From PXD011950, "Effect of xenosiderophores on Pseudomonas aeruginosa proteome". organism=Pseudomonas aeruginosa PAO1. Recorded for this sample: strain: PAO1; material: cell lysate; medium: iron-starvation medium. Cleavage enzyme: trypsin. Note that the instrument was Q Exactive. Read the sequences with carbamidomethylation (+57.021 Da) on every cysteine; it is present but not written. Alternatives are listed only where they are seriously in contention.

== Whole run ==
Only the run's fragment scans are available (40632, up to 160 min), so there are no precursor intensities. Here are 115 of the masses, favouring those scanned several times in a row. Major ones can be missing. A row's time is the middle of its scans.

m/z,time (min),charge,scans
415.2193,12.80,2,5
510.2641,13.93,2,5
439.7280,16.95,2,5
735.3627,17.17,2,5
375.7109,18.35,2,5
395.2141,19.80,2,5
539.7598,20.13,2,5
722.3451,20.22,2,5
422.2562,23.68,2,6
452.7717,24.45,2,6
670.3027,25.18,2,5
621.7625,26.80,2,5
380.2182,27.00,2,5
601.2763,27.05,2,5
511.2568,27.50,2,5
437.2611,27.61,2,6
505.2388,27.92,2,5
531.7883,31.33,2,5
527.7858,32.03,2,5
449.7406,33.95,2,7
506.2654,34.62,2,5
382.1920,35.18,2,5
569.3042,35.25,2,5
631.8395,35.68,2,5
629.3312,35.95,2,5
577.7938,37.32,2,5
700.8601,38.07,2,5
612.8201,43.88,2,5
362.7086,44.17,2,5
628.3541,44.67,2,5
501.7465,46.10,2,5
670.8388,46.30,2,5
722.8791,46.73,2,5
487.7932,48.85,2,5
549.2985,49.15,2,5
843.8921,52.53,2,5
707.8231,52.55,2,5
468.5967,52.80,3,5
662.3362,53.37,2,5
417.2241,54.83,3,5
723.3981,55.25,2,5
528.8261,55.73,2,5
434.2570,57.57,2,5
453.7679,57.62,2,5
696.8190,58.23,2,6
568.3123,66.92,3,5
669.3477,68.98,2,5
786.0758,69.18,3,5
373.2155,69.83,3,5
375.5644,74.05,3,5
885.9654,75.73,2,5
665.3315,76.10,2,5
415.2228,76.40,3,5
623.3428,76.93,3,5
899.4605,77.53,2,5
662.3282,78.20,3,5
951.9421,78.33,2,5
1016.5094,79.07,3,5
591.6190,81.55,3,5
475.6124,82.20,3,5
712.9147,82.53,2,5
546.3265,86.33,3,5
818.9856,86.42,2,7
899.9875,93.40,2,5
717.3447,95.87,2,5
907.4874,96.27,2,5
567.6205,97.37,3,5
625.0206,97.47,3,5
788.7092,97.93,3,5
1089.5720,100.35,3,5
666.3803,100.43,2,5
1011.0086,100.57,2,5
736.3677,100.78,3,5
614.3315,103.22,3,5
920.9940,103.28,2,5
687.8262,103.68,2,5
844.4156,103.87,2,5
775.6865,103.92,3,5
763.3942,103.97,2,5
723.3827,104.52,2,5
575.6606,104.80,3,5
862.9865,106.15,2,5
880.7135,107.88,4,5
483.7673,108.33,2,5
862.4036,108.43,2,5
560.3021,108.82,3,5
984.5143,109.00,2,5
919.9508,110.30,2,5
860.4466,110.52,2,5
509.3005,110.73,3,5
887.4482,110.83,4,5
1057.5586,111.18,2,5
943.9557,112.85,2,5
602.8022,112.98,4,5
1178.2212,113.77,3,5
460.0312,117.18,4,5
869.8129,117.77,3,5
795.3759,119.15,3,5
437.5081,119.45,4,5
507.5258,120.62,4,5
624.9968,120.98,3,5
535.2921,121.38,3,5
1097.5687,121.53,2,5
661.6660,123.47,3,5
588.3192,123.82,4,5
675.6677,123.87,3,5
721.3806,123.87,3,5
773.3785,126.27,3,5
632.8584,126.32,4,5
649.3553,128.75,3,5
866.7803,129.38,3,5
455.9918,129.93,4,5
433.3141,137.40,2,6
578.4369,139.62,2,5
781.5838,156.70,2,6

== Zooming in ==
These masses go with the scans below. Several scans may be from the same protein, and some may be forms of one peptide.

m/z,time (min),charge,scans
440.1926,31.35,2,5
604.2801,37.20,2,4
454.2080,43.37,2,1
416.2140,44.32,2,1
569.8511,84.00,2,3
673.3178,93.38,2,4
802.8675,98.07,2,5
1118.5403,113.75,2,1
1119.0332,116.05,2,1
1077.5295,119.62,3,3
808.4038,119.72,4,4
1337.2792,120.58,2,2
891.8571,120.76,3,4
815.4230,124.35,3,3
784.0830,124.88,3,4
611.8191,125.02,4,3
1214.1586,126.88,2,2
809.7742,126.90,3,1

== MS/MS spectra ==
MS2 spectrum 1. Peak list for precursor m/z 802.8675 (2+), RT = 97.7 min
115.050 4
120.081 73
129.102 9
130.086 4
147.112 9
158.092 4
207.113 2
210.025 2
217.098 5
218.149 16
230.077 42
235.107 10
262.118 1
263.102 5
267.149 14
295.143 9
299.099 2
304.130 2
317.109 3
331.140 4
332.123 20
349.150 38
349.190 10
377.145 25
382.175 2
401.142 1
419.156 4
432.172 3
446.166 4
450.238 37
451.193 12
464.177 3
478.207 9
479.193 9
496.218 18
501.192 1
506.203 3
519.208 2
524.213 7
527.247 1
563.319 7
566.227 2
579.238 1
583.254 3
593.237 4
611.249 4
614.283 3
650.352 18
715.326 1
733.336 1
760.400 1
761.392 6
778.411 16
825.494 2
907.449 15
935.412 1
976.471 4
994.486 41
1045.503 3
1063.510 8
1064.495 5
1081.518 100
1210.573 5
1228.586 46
Peaks accounted for:
115.05	b2
120.08	Imm-F
129.10	y1-H2O
130.09	y1-NH3
147.11	y1
207.11	internal-FS-CO
217.10	internal-FS-H2O
218.15	y2
230.08	b3
235.11	internal-FS
263.10	internal-DF
267.15	internal-FF-CO
295.14	internal-FF
304.13	internal-TMA
349.15	a4
349.19	y3
377.15	b4
382.18	internal-FFS
432.17	internal-SSEQ
450.24	y4
496.22	a5
506.20	b5-H2O
524.21	b5
563.32	y5
583.25	a6
593.24	b6-H2O
611.25	b6
650.35	y6
760.40	y7-H2O
778.41	y7
907.45	y8
976.47	y9-H2O
994.49	y9
1063.51	y10-H2O
1064.50	y10-NH3
1081.52	y10
1210.57	y11-H2O
1228.59	y11
Assignment: GGDFFSSEQSITMAK
Reliability: 99%
Also possible: -

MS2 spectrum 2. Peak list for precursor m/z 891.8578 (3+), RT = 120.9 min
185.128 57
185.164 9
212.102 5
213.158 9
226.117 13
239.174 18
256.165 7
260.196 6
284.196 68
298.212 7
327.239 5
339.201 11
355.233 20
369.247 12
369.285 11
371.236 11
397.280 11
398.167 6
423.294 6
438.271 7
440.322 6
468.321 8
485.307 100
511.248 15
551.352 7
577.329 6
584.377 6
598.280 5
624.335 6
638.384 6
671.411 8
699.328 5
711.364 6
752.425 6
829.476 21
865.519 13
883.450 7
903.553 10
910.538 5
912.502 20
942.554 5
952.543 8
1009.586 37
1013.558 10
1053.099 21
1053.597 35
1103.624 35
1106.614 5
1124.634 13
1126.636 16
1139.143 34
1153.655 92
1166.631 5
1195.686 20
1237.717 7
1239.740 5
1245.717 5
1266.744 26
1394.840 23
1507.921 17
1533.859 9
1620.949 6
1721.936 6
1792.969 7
Peaks accounted for:
185.13	b2
185.16	internal-VL-CO
212.10	internal-PN
213.16	internal-VL
226.12	internal-PQ
260.20	y2
284.20	b3
339.20	internal-PQL
355.23	internal-AVLA
369.29	a4
397.28	b4
398.17	internal-PDAN
438.27	internal-LPNI
440.32	a5
468.32	b5
485.31	y4
511.25	internal-PDANI
551.35	b6-H2O
577.33	y11++
584.38	y5
624.34	internal-PDANII
638.38	b7-H2O
671.41	y6
829.48	y8
903.55	y17++
942.55	y9
952.54	y18-NH3++
1009.59	y19++
1053.10	y20++
1053.60	y20++ 13C
1103.62	y21++
1139.14	y22++
1153.66	y11
1166.63	b12
1195.69	y23++
1266.74	y12
1394.84	y13
1507.92	y14
Assignment: LAVLATSPDANIIKLPNISASVPQLK
Reliability: 99%
Also possible: -

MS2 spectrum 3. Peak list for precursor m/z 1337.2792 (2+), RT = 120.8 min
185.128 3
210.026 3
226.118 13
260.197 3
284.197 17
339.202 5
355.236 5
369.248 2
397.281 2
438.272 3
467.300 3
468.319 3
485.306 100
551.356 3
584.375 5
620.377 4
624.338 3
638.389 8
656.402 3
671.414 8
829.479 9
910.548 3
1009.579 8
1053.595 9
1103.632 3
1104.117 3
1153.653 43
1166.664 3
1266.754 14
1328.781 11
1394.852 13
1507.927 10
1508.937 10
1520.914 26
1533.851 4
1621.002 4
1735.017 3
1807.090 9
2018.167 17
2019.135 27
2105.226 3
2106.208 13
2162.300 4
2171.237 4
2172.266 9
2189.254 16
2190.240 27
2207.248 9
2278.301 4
Same neutral mass as scan 2, at another charge and at about the same time. The peaks in common include scan 2's y6, y8, y11, y12, y13, y14, y19++ and y21++.
Peaks accounted for:
185.13	b2
226.12	internal-PQ
260.20	y2
284.20	b3
339.20	internal-PQL
355.24	internal-AVLA
397.28	b4
438.27	internal-LPNI
467.30	y4-H2O
468.32	b5
485.31	y4
551.36	b6-H2O
584.38	y5
624.34	internal-PDANII
638.39	b7-H2O
656.40	b7
671.41	y6
829.48	y8
1009.58	y19++
1103.63	y21++
1153.65	y11
1166.66	b12
1266.75	y12
1328.78	precursor-NH3++
1394.85	y13
1507.93	y14
1508.94	y14 13C
1520.91	b15
1621.00	y15
1735.02	y16
2018.17	y19
2105.23	y20
2171.24	b22-H2O
2172.27	b22-NH3
2189.25	b22
2190.24	b22 13C
Assignment: LAVLATSPDANIIKLPNISASVPQLK
Reliability: 99%
Also possible: -

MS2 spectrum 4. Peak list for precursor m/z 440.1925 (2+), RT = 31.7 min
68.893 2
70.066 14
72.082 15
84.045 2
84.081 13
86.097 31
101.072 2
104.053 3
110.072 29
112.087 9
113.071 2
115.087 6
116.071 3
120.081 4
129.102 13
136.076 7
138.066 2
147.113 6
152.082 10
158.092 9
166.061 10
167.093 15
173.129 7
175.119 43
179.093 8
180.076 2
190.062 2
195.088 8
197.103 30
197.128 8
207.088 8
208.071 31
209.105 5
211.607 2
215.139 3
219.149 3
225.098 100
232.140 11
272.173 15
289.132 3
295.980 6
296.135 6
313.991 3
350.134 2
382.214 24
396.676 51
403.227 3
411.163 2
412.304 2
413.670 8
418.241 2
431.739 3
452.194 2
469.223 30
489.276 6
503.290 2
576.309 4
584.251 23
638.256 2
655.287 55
Peaks accounted for:
104.05	Imm-M
110.07	Imm-H
112.09	Imm-R-NH3
136.08	Imm-Y
158.09	y1-NH3
175.12	y1
197.10	a2
207.09	b2-H2O
209.11	internal-HA
225.10	b2
289.13	y2-NH3
296.14	b3
350.13	internal-ADY
396.68	y6++
411.16	b4
452.19	y3-NH3
469.22	y3
584.25	y4
638.26	y5-NH3
655.29	y5
Assignment: SHADYMR
Reliability: 99%
Also possible: -

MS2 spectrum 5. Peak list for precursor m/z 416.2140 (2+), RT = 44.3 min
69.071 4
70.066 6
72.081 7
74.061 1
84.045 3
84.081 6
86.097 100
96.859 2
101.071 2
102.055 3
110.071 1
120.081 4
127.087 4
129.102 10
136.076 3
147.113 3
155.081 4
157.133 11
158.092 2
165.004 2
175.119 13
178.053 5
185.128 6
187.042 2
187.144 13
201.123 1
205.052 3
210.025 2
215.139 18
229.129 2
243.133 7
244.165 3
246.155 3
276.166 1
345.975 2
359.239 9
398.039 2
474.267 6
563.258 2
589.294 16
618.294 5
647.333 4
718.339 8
Peaks accounted for:
84.05	Imm-E-H2O
86.10	Imm-L/I
102.06	Imm-E
157.13	internal-LA-CO
158.09	y1-NH3
175.12	y1
185.13	internal-LA
215.14	a2
229.13	y2-NH3
243.13	b2
246.16	y2
359.24	y3
474.27	y4
589.29	y5
718.34	y6
Assignment: IEDDLAR
Reliability: 99%
Also possible: -

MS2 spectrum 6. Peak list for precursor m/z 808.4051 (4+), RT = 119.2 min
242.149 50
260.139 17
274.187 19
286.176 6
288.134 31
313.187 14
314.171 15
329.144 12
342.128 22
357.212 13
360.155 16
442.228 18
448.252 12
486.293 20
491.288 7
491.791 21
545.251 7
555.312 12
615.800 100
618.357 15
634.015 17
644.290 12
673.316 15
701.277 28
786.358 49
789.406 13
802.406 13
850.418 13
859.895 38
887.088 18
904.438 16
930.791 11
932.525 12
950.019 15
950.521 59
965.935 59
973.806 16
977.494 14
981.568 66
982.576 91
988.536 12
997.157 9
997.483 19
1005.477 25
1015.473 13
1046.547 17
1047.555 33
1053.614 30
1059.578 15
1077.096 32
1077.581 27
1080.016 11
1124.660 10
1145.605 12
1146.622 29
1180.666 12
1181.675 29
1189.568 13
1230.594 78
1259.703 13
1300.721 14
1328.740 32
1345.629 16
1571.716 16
Peaks accounted for:
242.15	b3
274.19	y2
313.19	b4
314.17	internal-IAE
342.13	internal-PED
357.21	internal-KEV
360.16	internal-PDF
442.23	b5
448.25	internal-GYKV
555.31	b6
615.80	y10++
644.29	y16+++
673.32	y11++
701.28	internal-PDFPED
786.36	y13++
789.41	y6
859.90	y14++
904.44	y7
965.94	y16++
997.16	y26+++
997.48	y26+++ 13C
1005.48	y8
1015.47	y17++
1189.57	y20++
1230.59	y10
1300.72	b13
1345.63	y11
1571.72	y13
Assignment: GAIAELQGLGYKVPDFPEDPQTDEEKEVR
Reliability: 99%
Also possible: -

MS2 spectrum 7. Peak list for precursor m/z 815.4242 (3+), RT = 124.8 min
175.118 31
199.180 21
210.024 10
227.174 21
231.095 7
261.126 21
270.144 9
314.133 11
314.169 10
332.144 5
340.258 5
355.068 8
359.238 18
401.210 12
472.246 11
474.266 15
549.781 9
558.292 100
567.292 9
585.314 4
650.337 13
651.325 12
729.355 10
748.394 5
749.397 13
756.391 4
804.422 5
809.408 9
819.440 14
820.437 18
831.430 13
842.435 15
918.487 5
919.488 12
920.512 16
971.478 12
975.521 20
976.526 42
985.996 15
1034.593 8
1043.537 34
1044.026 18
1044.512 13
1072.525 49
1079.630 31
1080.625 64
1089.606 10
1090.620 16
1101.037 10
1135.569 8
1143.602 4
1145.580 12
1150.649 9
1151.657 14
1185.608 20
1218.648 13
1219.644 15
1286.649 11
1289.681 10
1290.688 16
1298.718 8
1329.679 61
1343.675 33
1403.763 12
Compared with scan 5, the neutral mass is about 1612.84 Da heavier. The peaks in common include scan 5's y1, y3 and y4.
Peaks accounted for:
175.12	y1
199.18	a2
227.17	b2
314.17	internal-LEA
359.24	y3
474.27	y4
549.78	y9-NH3++
558.29	y9++
651.33	y11++
986.00	b17++
1101.04	y19-NH3++
1135.57	b20++
1143.60	b10
1329.68	b12
Assignment: ILANFADRLEADQRIEDDLAR
Reliability: 90%
Also possible: -
Probably mixed in: LLLAELGVAYLAPER/2 at m/z 814.47, with b3 340.26, y3 401.21, y6 748.39, y9 975.52

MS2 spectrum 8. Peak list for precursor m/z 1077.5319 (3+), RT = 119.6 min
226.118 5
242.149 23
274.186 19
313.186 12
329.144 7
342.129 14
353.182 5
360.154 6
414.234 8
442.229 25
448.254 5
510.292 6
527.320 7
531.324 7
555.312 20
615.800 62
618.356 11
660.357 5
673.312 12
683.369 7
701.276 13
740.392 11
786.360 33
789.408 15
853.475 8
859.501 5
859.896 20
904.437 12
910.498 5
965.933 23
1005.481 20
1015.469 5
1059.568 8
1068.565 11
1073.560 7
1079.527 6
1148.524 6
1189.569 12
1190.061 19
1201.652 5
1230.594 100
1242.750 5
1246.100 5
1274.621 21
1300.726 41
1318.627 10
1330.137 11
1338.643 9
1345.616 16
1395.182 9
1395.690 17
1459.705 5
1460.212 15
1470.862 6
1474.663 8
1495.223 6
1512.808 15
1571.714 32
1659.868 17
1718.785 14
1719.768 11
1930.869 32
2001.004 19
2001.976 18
The same neutral mass as scan 6, in a different charge state and at about the same time. Shared peaks include that scan's y11, y11++, y13, y13++, y14++, y16++, y17++ and y20++.
Peaks accounted for:
226.12	internal-PQ
242.15	b3
274.19	y2
313.19	b4
342.13	internal-PED
360.15	internal-PDF
414.23	a5
442.23	b5
448.25	internal-GYKV
527.32	a6
531.32	y4
555.31	b6
615.80	y10++
673.31	y11++
683.37	b7
701.28	internal-PDFPED
740.39	b8
786.36	y13++
789.41	y6
853.48	b9
859.90	y14++
904.44	y7
910.50	b10
965.93	y16++
1005.48	y8
1015.47	y17++
1073.56	b11
1189.57	y20++
1190.06	y20++ 13C
1201.65	b12
1230.59	y10
1246.10	y21++
1274.62	y22++
1300.73	b13
1330.14	y23-NH3++
1338.64	y23++
1345.62	y11
1395.18	y24++
1395.69	y24++ 13C
1459.71	y25++
1460.21	y25++ 13C
1474.66	y12
1495.22	y26++
1512.81	b15
1571.71	y13
1659.87	b16
1718.79	y14
1930.87	y16
2001.00	b19
Assignment: GAIAELQGLGYKVPDFPEDPQTDEEKEVR
Reliability: 99%
Also possible: -

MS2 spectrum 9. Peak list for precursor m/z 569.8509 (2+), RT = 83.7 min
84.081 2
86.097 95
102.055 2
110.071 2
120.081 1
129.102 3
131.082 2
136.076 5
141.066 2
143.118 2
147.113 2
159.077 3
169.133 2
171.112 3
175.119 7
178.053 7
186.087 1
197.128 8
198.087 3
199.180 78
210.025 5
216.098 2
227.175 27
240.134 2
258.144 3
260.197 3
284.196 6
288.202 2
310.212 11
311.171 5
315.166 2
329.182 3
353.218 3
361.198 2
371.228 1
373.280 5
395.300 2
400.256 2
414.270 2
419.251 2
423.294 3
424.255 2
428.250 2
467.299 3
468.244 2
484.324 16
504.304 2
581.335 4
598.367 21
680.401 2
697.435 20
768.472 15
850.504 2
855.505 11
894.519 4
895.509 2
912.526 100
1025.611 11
Peaks accounted for:
86.10	Imm-L/I
131.08	internal-SA-CO
141.07	internal-SA-H2O
143.12	internal-LG-CO
159.08	internal-SA
169.13	internal-PV-CO
171.11	internal-LG
175.12	y1
197.13	internal-PV
198.09	internal-GSA-H2O
199.18	a2
216.10	internal-GSA
227.18	b2
240.13	internal-LGS-H2O
258.14	internal-LGS
284.20	b3
288.20	y2
310.21	internal-PVL
311.17	internal-VNP
315.17	internal-GSAV
329.18	internal-LGSA
353.22	b4-H2O
371.23	b4
419.25	y8-H2O++
424.26	b5-H2O
467.30	y4-NH3
484.32	y4
504.30	y10-H2O++
581.34	y5-NH3
598.37	y5
697.44	y6
768.47	y7
855.51	y8
894.52	y9-H2O
912.53	y9
1025.61	y10
Assignment: ILGSAVNPVLR
Reliability: 99%
Also possible: -

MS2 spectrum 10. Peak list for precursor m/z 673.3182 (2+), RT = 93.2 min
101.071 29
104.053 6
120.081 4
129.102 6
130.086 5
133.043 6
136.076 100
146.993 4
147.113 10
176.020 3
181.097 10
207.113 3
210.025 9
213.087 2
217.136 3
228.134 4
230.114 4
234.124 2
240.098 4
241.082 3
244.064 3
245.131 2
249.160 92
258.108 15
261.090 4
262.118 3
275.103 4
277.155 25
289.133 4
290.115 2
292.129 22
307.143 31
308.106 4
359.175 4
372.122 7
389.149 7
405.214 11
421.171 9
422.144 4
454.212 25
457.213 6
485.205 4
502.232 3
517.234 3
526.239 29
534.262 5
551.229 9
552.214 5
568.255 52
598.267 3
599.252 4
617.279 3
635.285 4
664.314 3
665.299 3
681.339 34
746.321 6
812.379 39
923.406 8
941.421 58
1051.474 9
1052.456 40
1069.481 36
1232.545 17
Peaks accounted for:
101.07	Imm-Q
104.05	Imm-M
120.08	Imm-F
129.10	y1-H2O
130.09	y1-NH3
133.04	Imm-C(cam)
136.08	Imm-Y
147.11	y1
217.14	internal-MI-CO
228.13	internal-IN
230.11	internal-QE-CO
234.12	internal-NF-CO
240.10	internal-QE-H2O
245.13	internal-MI
249.16	a2
258.11	internal-QE
261.09	internal-EM
262.12	internal-NF
277.16	b2
289.13	y2-H2O
290.12	y2-NH3
292.13	internal-YQ
307.14	y2
308.11	internal-FC
359.18	internal-MIN
389.15	internal-QEM
405.21	b3
421.17	internal-YQE
454.21	y3
502.23	internal-QEMI
517.23	b4-NH3
526.24	y8-H2O++
534.26	b4
551.23	y4-NH3
552.21	internal-YQEM
568.26	y4
664.31	precursor-H2O++
665.30	b5
681.34	y5
812.38	y6
923.41	y7-H2O
941.42	y7
1051.47	y8-H2O
1052.46	y8-NH3
1069.48	y8
1232.55	y9
Assignment: IYQEMINFCK
Reliability: 99%
Also possible: -

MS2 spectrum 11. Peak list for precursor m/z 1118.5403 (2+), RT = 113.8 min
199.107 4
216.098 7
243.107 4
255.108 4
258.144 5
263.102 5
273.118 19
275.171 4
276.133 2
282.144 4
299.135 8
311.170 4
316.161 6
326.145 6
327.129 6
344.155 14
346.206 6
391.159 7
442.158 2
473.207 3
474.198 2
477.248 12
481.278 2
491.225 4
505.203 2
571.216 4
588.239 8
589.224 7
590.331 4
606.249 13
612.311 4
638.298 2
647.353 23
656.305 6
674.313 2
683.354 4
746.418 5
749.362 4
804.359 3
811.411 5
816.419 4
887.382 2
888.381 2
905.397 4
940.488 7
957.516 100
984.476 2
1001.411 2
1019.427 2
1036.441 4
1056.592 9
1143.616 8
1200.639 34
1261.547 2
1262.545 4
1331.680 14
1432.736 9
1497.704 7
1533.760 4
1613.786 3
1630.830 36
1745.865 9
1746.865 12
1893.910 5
Peaks accounted for:
199.11	internal-PT
216.10	b2
243.11	internal-NGA
255.11	b3-H2O
258.14	y2-NH3
263.10	internal-FD
273.12	b3
275.17	y2
276.13	internal-GAF
311.17	internal-VPN
316.16	a4
326.15	b4-H2O
327.13	b4-NH3
344.16	b4
346.21	y3
391.16	internal-GAFD
473.21	b5-H2O
474.20	b5-NH3
477.25	y4
481.28	internal-PNVGL
491.23	b5
588.24	b6-H2O
589.22	b6-NH3
590.33	y5
606.25	b6
612.31	internal-PNVGLM
647.35	y6
746.42	y7
804.36	b8
887.38	b9-H2O
888.38	b9-NH3
905.40	b9
940.49	y9-NH3
957.52	y9
1036.44	b10
1056.59	y10
1143.62	y11
1200.64	y12
1261.55	b13-H2O
1262.55	b13-NH3
1331.68	y13
1432.74	y14
1533.76	y15
1613.79	y16-NH3
1630.83	y16
1745.87	y17
1746.87	y17 13C
Assignment: TNGAFDPTTMGSVPNVGLMAQK
Reliability: 99%
Also possible: -

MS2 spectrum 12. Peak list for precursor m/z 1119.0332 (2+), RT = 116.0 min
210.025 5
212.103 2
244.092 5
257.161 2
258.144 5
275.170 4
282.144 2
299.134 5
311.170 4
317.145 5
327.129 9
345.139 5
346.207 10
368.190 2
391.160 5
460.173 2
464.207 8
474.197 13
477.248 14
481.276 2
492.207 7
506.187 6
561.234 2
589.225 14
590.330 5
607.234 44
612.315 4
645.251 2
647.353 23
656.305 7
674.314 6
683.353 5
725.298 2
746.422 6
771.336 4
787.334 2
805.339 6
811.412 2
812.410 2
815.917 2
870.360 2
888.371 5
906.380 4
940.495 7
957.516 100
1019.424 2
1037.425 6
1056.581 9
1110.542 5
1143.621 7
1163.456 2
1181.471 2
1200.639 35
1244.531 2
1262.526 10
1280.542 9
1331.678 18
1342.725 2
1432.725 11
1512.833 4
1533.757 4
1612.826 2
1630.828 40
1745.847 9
Against scan 11, the neutral mass is about 0.99 Da heavier. Shared peaks include scan 11's y10, y11, y12, y13, y14, y15, y16 and y17. Shifted by that mass: scan 11's b4 to 345.14, b5 to 492.21, b6 to 607.23, b8 to 805.34, b9 to 906.38.
Peaks accounted for:
212.10	internal-PN
244.09	internal-N(deam)GA
257.16	y2-H2O
258.14	y2-NH3
275.17	y2
311.17	internal-VPN
317.15	a4
327.13	b4-H2O
345.14	b4
346.21	y3
368.19	internal-PNVG
391.16	internal-N(deam)GAF
474.20	b5-H2O
477.25	y4
481.28	internal-PNVGL
492.21	b5
589.23	b6-H2O
590.33	y5
607.23	b6
612.32	internal-PNVGLM
647.35	y6
746.42	y7
805.34	b8
815.92	y16++
888.37	b9-H2O
906.38	b9
940.50	y9-NH3
957.52	y9
1037.43	b10
1056.58	y10
1143.62	y11
1163.46	b12-H2O
1181.47	b12
1200.64	y12
1262.53	b13-H2O
1280.54	b13
1331.68	y13
1432.73	y14
1533.76	y15
1612.83	y16-H2O
1630.83	y16
1745.85	y17
Assignment: TN(deam)GAFDPTTMGSVPNVGLMAQK
Reliability: 95%
Also possible: -

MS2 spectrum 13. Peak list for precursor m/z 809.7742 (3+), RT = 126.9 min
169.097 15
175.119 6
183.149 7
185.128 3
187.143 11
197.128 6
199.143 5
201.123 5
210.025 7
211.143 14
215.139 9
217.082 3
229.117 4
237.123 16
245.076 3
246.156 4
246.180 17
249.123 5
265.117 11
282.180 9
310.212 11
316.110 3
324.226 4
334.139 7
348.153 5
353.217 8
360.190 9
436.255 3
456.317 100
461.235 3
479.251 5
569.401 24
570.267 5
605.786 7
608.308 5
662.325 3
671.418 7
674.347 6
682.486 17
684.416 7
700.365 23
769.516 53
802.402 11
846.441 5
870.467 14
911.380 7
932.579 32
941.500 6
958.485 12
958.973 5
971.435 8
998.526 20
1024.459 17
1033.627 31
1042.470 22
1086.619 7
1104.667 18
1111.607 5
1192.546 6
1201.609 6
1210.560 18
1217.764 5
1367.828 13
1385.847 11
Peaks accounted for:
169.10	internal-AP
183.15	internal-LP-CO
185.13	internal-AL
187.14	a2
197.13	b2-H2O
201.12	internal-SL
211.14	internal-LP
215.14	b2
217.08	internal-TD
237.12	internal-TY-CO
245.08	internal-DE
246.18	y2
249.12	internal-TF
265.12	internal-TY
282.18	internal-PAL
310.21	internal-PIV
324.23	internal-LLP
353.22	internal-APAL
360.19	b3-H2O
456.32	y4
461.24	b4-H2O
479.25	b4
569.40	y5
608.31	b5-H2O
682.49	y6
684.42	y13-H2O++
769.52	y7
932.58	y8
971.44	b8
1024.46	b9-H2O
1033.63	y9
1042.47	b9
1104.67	y10
1192.55	b11-H2O
1210.56	b11
1367.83	y13-H2O
1385.85	y13
Assignment: ITYTFTDEAPALATYSLLPIVK
Reliability: 99%
Also possible: -

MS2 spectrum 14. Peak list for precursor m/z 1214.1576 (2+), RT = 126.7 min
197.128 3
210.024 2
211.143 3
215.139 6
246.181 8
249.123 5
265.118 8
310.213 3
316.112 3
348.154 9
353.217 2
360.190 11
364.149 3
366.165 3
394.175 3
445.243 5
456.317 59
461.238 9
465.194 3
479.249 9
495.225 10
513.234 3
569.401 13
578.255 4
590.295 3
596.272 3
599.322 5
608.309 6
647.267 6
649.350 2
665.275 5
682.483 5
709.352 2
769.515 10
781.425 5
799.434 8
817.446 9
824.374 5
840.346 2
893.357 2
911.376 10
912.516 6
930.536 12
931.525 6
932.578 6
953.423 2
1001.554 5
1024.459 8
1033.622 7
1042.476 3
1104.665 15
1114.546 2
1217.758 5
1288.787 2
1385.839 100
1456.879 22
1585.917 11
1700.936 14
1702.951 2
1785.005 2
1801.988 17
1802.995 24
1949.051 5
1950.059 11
The same neutral mass as scan 13, at another charge and at about the same time. Recurring here: scan 13's y4, y5, y6, y7, y8, y9, y10 and y13.
Peaks accounted for:
197.13	b2-H2O
211.14	internal-LP
215.14	b2
246.18	y2
249.12	internal-TF
265.12	internal-TY
310.21	internal-PIV
316.11	internal-DEA
348.15	internal-TYT-H2O
353.22	internal-APAL
360.19	b3-H2O
364.15	internal-FTD
366.17	internal-TYT
456.32	y4
461.24	b4-H2O
465.19	internal-TFTD
479.25	b4
513.23	internal-TYTF
569.40	y5
608.31	b5-H2O
682.48	y6
709.35	b6-H2O
769.52	y7
824.37	b7-H2O
932.58	y8
953.42	b8-H2O
1024.46	b9-H2O
1033.62	y9
1042.48	b9
1104.67	y10
1217.76	y11
1288.79	y12
1385.84	y13
1456.88	y14
1585.92	y15
1700.94	y16
1801.99	y17
1803.00	y17 13C
1949.05	y18
1950.06	y18 13C
Assignment: ITYTFTDEAPALATYSLLPIVK
Reliability: 99%
Also possible: -

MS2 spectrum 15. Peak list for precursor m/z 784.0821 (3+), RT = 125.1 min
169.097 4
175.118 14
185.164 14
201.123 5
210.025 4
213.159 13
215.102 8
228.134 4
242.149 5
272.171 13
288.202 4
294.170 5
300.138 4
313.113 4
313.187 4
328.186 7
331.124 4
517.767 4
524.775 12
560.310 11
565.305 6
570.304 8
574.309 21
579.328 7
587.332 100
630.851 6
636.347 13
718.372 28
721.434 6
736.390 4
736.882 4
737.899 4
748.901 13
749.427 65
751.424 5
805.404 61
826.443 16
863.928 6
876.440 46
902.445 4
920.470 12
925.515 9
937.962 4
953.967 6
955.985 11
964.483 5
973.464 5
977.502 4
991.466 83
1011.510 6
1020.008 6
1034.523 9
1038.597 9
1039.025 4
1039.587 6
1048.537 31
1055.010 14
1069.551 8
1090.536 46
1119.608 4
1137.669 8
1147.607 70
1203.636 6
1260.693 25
Peaks accounted for:
169.10	internal-PA
175.12	y1
185.16	internal-VI-CO
213.16	internal-VI
215.10	internal-DV
228.13	internal-NL
288.20	y2
294.17	y5++
300.14	internal-MPA
328.19	internal-DVI
524.78	b10++
565.31	b11-H2O++
570.30	y5-NH3
574.31	b11++
587.33	y5
630.85	b12++
636.35	b6
718.37	y6
721.43	a7
737.90	b14++
749.43	b7
805.40	y7
876.44	y8
973.46	y9-H2O
991.47	y9
1048.54	b10
1090.54	y10
1119.61	a11
1147.61	b11
1260.69	b12
Assignment: GITNLHIPSDVIVDASMPAMIR
Reliability: 99%
Also possible: -

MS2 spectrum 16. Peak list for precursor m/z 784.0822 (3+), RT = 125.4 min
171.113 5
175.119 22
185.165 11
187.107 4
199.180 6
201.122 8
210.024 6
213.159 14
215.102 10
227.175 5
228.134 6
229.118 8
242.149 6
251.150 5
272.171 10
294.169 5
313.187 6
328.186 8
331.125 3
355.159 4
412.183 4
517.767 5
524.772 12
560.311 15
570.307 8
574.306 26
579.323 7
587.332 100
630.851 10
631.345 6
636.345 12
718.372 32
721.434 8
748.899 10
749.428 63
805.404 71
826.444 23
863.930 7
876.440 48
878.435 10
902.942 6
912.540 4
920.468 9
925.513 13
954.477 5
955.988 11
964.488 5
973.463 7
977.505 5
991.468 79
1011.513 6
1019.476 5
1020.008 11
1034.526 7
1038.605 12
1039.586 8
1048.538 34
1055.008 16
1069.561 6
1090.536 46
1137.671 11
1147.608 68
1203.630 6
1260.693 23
The same precursor as scan 15 and at about the same time. Recurring here: that scan's y1, y5, y5++, y6, y7, y8, y9 and y10.
Peaks accounted for:
171.11	b2
175.12	y1
185.17	internal-VI-CO
187.11	internal-DV-CO
213.16	internal-VI
215.10	internal-DV
228.13	internal-NL
251.15	internal-LH
294.17	y5++
328.19	internal-DVI
524.77	b10++
570.31	y5-NH3
574.31	b11++
587.33	y5
630.85	b12++
636.35	b6
718.37	y6
721.43	a7
749.43	b7
805.40	y7
876.44	y8
973.46	y9-H2O
991.47	y9
1048.54	b10
1090.54	y10
1147.61	b11
1203.63	y11
1260.69	b12
Assignment: GITNLHIPSDVIVDASMPAMIR
Reliability: 99%
Also possible: -

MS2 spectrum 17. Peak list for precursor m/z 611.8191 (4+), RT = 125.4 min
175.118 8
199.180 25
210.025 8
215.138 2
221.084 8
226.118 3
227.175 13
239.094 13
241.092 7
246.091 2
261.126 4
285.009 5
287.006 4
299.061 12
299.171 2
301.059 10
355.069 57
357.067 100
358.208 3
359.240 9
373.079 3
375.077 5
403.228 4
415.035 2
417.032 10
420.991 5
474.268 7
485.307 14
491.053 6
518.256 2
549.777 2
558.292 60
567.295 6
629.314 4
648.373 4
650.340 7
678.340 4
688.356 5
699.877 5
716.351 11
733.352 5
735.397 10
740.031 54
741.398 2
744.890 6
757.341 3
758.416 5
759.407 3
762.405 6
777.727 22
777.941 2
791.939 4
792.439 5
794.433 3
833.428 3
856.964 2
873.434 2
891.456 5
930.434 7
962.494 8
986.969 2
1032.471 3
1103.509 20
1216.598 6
The same neutral mass as scan 7, in a different charge state. Shared peaks include scan 7's b2, y1, y3, y4 and y9++.
Peaks accounted for:
175.12	y1
199.18	a2
227.18	b2
299.17	internal-LAN
359.24	y3
474.27	y4
549.78	y9-NH3++
558.29	y9++
567.30	y14+++
629.31	y16+++
678.34	y17+++
716.35	y18+++
740.03	y19+++
777.73	y20+++
Assignment: ILANFADRLEADQRIEDDLAR
Reliability: 95%
Also possible: -

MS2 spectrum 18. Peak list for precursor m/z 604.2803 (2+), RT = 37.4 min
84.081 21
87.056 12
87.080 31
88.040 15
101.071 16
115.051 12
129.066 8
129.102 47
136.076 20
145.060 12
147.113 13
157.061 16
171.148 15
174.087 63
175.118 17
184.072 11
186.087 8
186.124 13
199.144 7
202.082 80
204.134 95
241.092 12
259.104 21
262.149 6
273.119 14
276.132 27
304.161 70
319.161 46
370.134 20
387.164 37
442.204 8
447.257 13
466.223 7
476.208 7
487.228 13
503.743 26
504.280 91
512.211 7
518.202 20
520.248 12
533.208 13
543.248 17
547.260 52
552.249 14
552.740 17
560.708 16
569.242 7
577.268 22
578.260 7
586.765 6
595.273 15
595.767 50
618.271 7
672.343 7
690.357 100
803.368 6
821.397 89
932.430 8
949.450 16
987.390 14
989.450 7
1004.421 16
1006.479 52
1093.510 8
Peaks accounted for:
84.08	Imm-K-NH3
87.06	a1
88.04	Imm-D
101.07	Imm-Q
129.10	y1-H2O
145.06	internal-SG
147.11	y1
174.09	a2
184.07	b2-H2O
186.09	internal-GQ
186.12	y2-H2O
202.08	b2
204.13	y2
241.09	b3-H2O
259.10	b3
273.12	internal-SGQ
319.16	y3
370.13	b4-NH3
387.16	b4
447.26	y4
466.22	y8-H2O++
487.23	internal-WGKD
503.74	y9++
504.28	y5
518.20	b5
547.26	y10++
595.27	precursor-H2O++
595.77	precursor-NH3++
672.34	y6-H2O
690.36	y6
821.40	y7
932.43	y8-NH3
949.45	y8
987.39	b9-NH3
989.45	y9-NH3
1004.42	b9
1006.48	y9
1093.51	y10
Assignment: NSGQMWGKDGK
Reliability: 99%
Also possible: -

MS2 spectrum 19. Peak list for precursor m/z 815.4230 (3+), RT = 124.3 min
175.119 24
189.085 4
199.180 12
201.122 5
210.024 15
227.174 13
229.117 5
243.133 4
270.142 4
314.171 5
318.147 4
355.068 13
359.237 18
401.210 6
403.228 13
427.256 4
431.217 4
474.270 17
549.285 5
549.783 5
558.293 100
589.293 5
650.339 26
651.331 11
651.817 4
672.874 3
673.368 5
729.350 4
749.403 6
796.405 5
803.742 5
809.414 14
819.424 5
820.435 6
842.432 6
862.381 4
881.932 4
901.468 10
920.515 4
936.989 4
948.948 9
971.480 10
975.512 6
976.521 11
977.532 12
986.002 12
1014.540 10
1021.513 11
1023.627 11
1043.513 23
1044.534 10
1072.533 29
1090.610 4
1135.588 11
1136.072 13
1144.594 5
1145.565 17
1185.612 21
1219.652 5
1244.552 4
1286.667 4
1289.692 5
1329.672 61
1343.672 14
Same neutral mass as scan 17, in a different charge state. Recurring here: scan 17's b2, y1, y3, y4 and y9++.
Peaks accounted for:
175.12	y1
199.18	a2
201.12	internal-DL-CO
227.17	b2
229.12	internal-DL
243.13	internal-LE
314.17	internal-LEA
359.24	y3
474.27	y4
549.29	y9-H2O++
549.78	y9-NH3++
558.29	y9++
589.29	y5
651.33	y11++
809.41	precursor-H2O+++
986.00	b17++
1043.51	b18++
1135.59	b20++
1329.67	b12
Assignment: ILANFADRLEADQRIEDDLAR
Reliability: 90%
Also possible: -

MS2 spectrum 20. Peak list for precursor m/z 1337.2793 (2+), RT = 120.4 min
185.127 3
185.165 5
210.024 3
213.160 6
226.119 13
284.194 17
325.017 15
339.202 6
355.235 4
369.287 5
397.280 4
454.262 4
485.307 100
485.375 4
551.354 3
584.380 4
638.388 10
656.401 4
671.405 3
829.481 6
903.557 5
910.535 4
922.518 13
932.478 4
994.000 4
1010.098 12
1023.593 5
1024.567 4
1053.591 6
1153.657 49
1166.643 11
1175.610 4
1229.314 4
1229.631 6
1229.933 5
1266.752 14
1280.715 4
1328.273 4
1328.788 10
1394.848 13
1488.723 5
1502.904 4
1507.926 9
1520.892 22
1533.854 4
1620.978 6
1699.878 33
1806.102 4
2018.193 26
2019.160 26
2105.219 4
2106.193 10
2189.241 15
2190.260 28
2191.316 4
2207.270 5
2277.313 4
The same precursor as scan 3 and at about the same time. Shared peaks include that scan's y8, y11, y12, y13, y14, y15, y19 and y20.
Peaks accounted for:
185.13	b2
185.17	internal-VL-CO
213.16	internal-VL
226.12	internal-PQ
284.19	b3
339.20	internal-PQL
355.24	internal-AVLA
369.29	a4
397.28	b4
485.31	y4
551.35	b6-H2O
584.38	y5
638.39	b7-H2O
656.40	b7
671.41	y6
829.48	y8
903.56	y17++
1153.66	y11
1166.64	b12
1266.75	y12
1280.72	y25++
1328.27	precursor-H2O++
1328.79	precursor-NH3++
1394.85	y13
1502.90	b15-H2O
1507.93	y14
1520.89	b15
1620.98	y15
1806.10	y17
2018.19	y19
2105.22	y20
2189.24	b22
2190.26	b22 13C
2277.31	y22
Assignment: LAVLATSPDANIIKLPNISASVPQLK
Reliability: 99%
Also possible: -

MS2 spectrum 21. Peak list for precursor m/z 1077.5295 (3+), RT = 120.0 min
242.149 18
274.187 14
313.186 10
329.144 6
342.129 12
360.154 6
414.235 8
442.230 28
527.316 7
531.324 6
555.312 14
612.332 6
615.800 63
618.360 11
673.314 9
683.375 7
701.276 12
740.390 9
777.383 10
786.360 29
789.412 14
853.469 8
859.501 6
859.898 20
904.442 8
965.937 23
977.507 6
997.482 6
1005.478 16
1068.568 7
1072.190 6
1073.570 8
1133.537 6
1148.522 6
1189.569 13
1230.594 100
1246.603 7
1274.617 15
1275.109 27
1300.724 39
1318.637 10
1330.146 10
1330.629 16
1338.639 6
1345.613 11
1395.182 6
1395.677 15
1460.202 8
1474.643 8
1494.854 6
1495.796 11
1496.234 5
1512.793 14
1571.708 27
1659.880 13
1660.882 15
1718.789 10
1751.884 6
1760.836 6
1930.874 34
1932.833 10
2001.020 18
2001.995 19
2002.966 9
The same precursor as scan 8 and at about the same time. Recurring here: that scan's y14, y14++, y16, y16++, y20++, y22++, y23++ and y24++.
Peaks accounted for:
242.15	b3
274.19	y2
313.19	b4
342.13	internal-PED
360.15	internal-PDF
414.24	a5
442.23	b5
527.32	a6
531.32	y4
555.31	b6
615.80	y10++
673.31	y11++
683.38	b7
701.28	internal-PDFPED
740.39	b8
786.36	y13++
789.41	y6
853.47	b9
859.90	y14++
904.44	y7
965.94	y16++
1005.48	y8
1073.57	b11
1133.54	y9
1189.57	y20++
1230.59	y10
1274.62	y22++
1275.11	y22++ 13C
1300.72	b13
1330.15	y23-NH3++
1338.64	y23++
1345.61	y11
1395.18	y24++
1395.68	y24++ 13C
1474.64	y12
1495.80	b15-NH3
1512.79	b15
1571.71	y13
1659.88	b16
1660.88	b16 13C
1718.79	y14
1930.87	y16
2001.02	b19
Assignment: GAIAELQGLGYKVPDFPEDPQTDEEKEVR
Reliability: 99%
Also possible: -

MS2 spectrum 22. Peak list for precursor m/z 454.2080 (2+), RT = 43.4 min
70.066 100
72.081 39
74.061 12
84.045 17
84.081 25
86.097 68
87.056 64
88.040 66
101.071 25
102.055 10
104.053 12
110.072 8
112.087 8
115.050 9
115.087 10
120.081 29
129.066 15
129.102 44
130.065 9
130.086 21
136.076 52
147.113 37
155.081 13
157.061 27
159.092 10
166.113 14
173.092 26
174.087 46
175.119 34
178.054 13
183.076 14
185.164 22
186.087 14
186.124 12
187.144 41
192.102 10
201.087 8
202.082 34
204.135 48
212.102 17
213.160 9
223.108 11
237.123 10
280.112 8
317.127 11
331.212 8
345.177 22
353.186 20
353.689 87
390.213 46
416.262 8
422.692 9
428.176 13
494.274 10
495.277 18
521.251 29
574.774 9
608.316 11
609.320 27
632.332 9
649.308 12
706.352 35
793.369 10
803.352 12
Relative to scan 18, the neutral mass is about 300.14 Da lighter. The peaks in common include scan 18's b2, y1 and y2. Moved by the same mass: that scan's y6 to 390.21 (y3 here), y7 to 521.25 (y4 here), y8 to 649.31 (y5 here), y10 to 793.37 (y7 here).
Peaks accounted for:
84.05	Imm-Q-NH3
84.08	Imm-K-NH3
87.06	a1
101.07	Imm-Q
104.05	Imm-M
129.10	y1-H2O
130.09	y1-NH3
147.11	y1
159.09	Imm-W
174.09	a2
186.12	y2-H2O
202.08	b2
204.14	y2
317.13	internal-GQM
390.21	y3
521.25	y4
649.31	y5
793.37	y7
Assignment: NSGQMWGK
Reliability: 99%
Also possible: -

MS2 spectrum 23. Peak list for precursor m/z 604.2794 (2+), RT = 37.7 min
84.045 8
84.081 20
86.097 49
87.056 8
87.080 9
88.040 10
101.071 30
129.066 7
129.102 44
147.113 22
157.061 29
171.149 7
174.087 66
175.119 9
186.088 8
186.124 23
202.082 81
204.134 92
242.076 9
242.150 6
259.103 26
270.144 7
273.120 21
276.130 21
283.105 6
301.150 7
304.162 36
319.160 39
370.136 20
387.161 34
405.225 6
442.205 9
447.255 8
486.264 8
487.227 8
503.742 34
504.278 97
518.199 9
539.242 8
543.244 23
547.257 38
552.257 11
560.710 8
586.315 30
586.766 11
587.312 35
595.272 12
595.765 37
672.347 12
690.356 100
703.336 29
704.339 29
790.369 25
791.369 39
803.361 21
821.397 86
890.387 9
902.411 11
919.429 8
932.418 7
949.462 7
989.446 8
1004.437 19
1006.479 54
Same precursor as scan 18 and at about the same time. Shared peaks include scan 18's y4, y5, y6, y7, y8, y9, y9++ and y10++.
Peaks accounted for:
84.05	Imm-Q-NH3
84.08	Imm-K-NH3
87.06	a1
88.04	Imm-D
101.07	Imm-Q
129.10	y1-H2O
147.11	y1
174.09	a2
186.09	internal-GQ
186.12	y2-H2O
202.08	b2
204.13	y2
242.08	b3-NH3
259.10	b3
273.12	internal-SGQ
301.15	y3-H2O
319.16	y3
370.14	b4-NH3
387.16	b4
447.26	y4
486.26	y5-H2O
487.23	internal-WGKD
503.74	y9++
504.28	y5
518.20	b5
547.26	y10++
595.27	precursor-H2O++
595.77	precursor-NH3++
672.35	y6-H2O
690.36	y6
821.40	y7
949.46	y8
989.45	y9-NH3
1006.48	y9
Assignment: NSGQMWGKDGK
Reliability: 99%
Also possible: -

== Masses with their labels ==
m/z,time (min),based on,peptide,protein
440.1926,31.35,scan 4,SHADYMR,idh
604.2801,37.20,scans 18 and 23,NSGQMWGKDGK,idh
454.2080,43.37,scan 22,NSGQMWGK,idh
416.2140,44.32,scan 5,IEDDLAR,idh
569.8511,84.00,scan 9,ILGSAVNPVLR,idh
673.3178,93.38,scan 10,IYQEMINFCK,idh
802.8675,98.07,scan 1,GGDFFSSEQSITMAK,idh
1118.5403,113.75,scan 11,TNGAFDPTTMGSVPNVGLMAQK,idh
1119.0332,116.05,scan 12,TN(deam)GAFDPTTMGSVPNVGLMAQK,idh
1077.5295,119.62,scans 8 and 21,GAIAELQGLGYKVPDFPEDPQTDEEKEVR,idh
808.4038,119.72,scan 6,GAIAELQGLGYKVPDFPEDPQTDEEKEVR,idh
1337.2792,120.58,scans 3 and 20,LAVLATSPDANIIKLPNISASVPQLK,idh
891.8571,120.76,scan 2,LAVLATSPDANIIKLPNISASVPQLK,idh
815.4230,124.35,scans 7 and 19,ILANFADRLEADQRIEDDLAR,idh
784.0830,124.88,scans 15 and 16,GITNLHIPSDVIVDASMPAMIR,idh
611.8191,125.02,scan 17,ILANFADRLEADQRIEDDLAR,idh
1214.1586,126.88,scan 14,ITYTFTDEAPALATYSLLPIVK,idh
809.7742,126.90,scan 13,ITYTFTDEAPALATYSLLPIVK,idh

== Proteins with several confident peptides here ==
- Scans 1, 2, 3, 4, 5, 6, 7, 8, 9, 10, 11, 12, 13, 14, 15, 16, 17, 18, 19, 20, 21, 22 and 23: 13 peptides of Isocitrate dehydrogenase [NADP] (idh, Q9I0L4). These scans cover residues 7-28, 49-124, 130-140, 172-193, 337-369 and 385-416 of its 741 residues.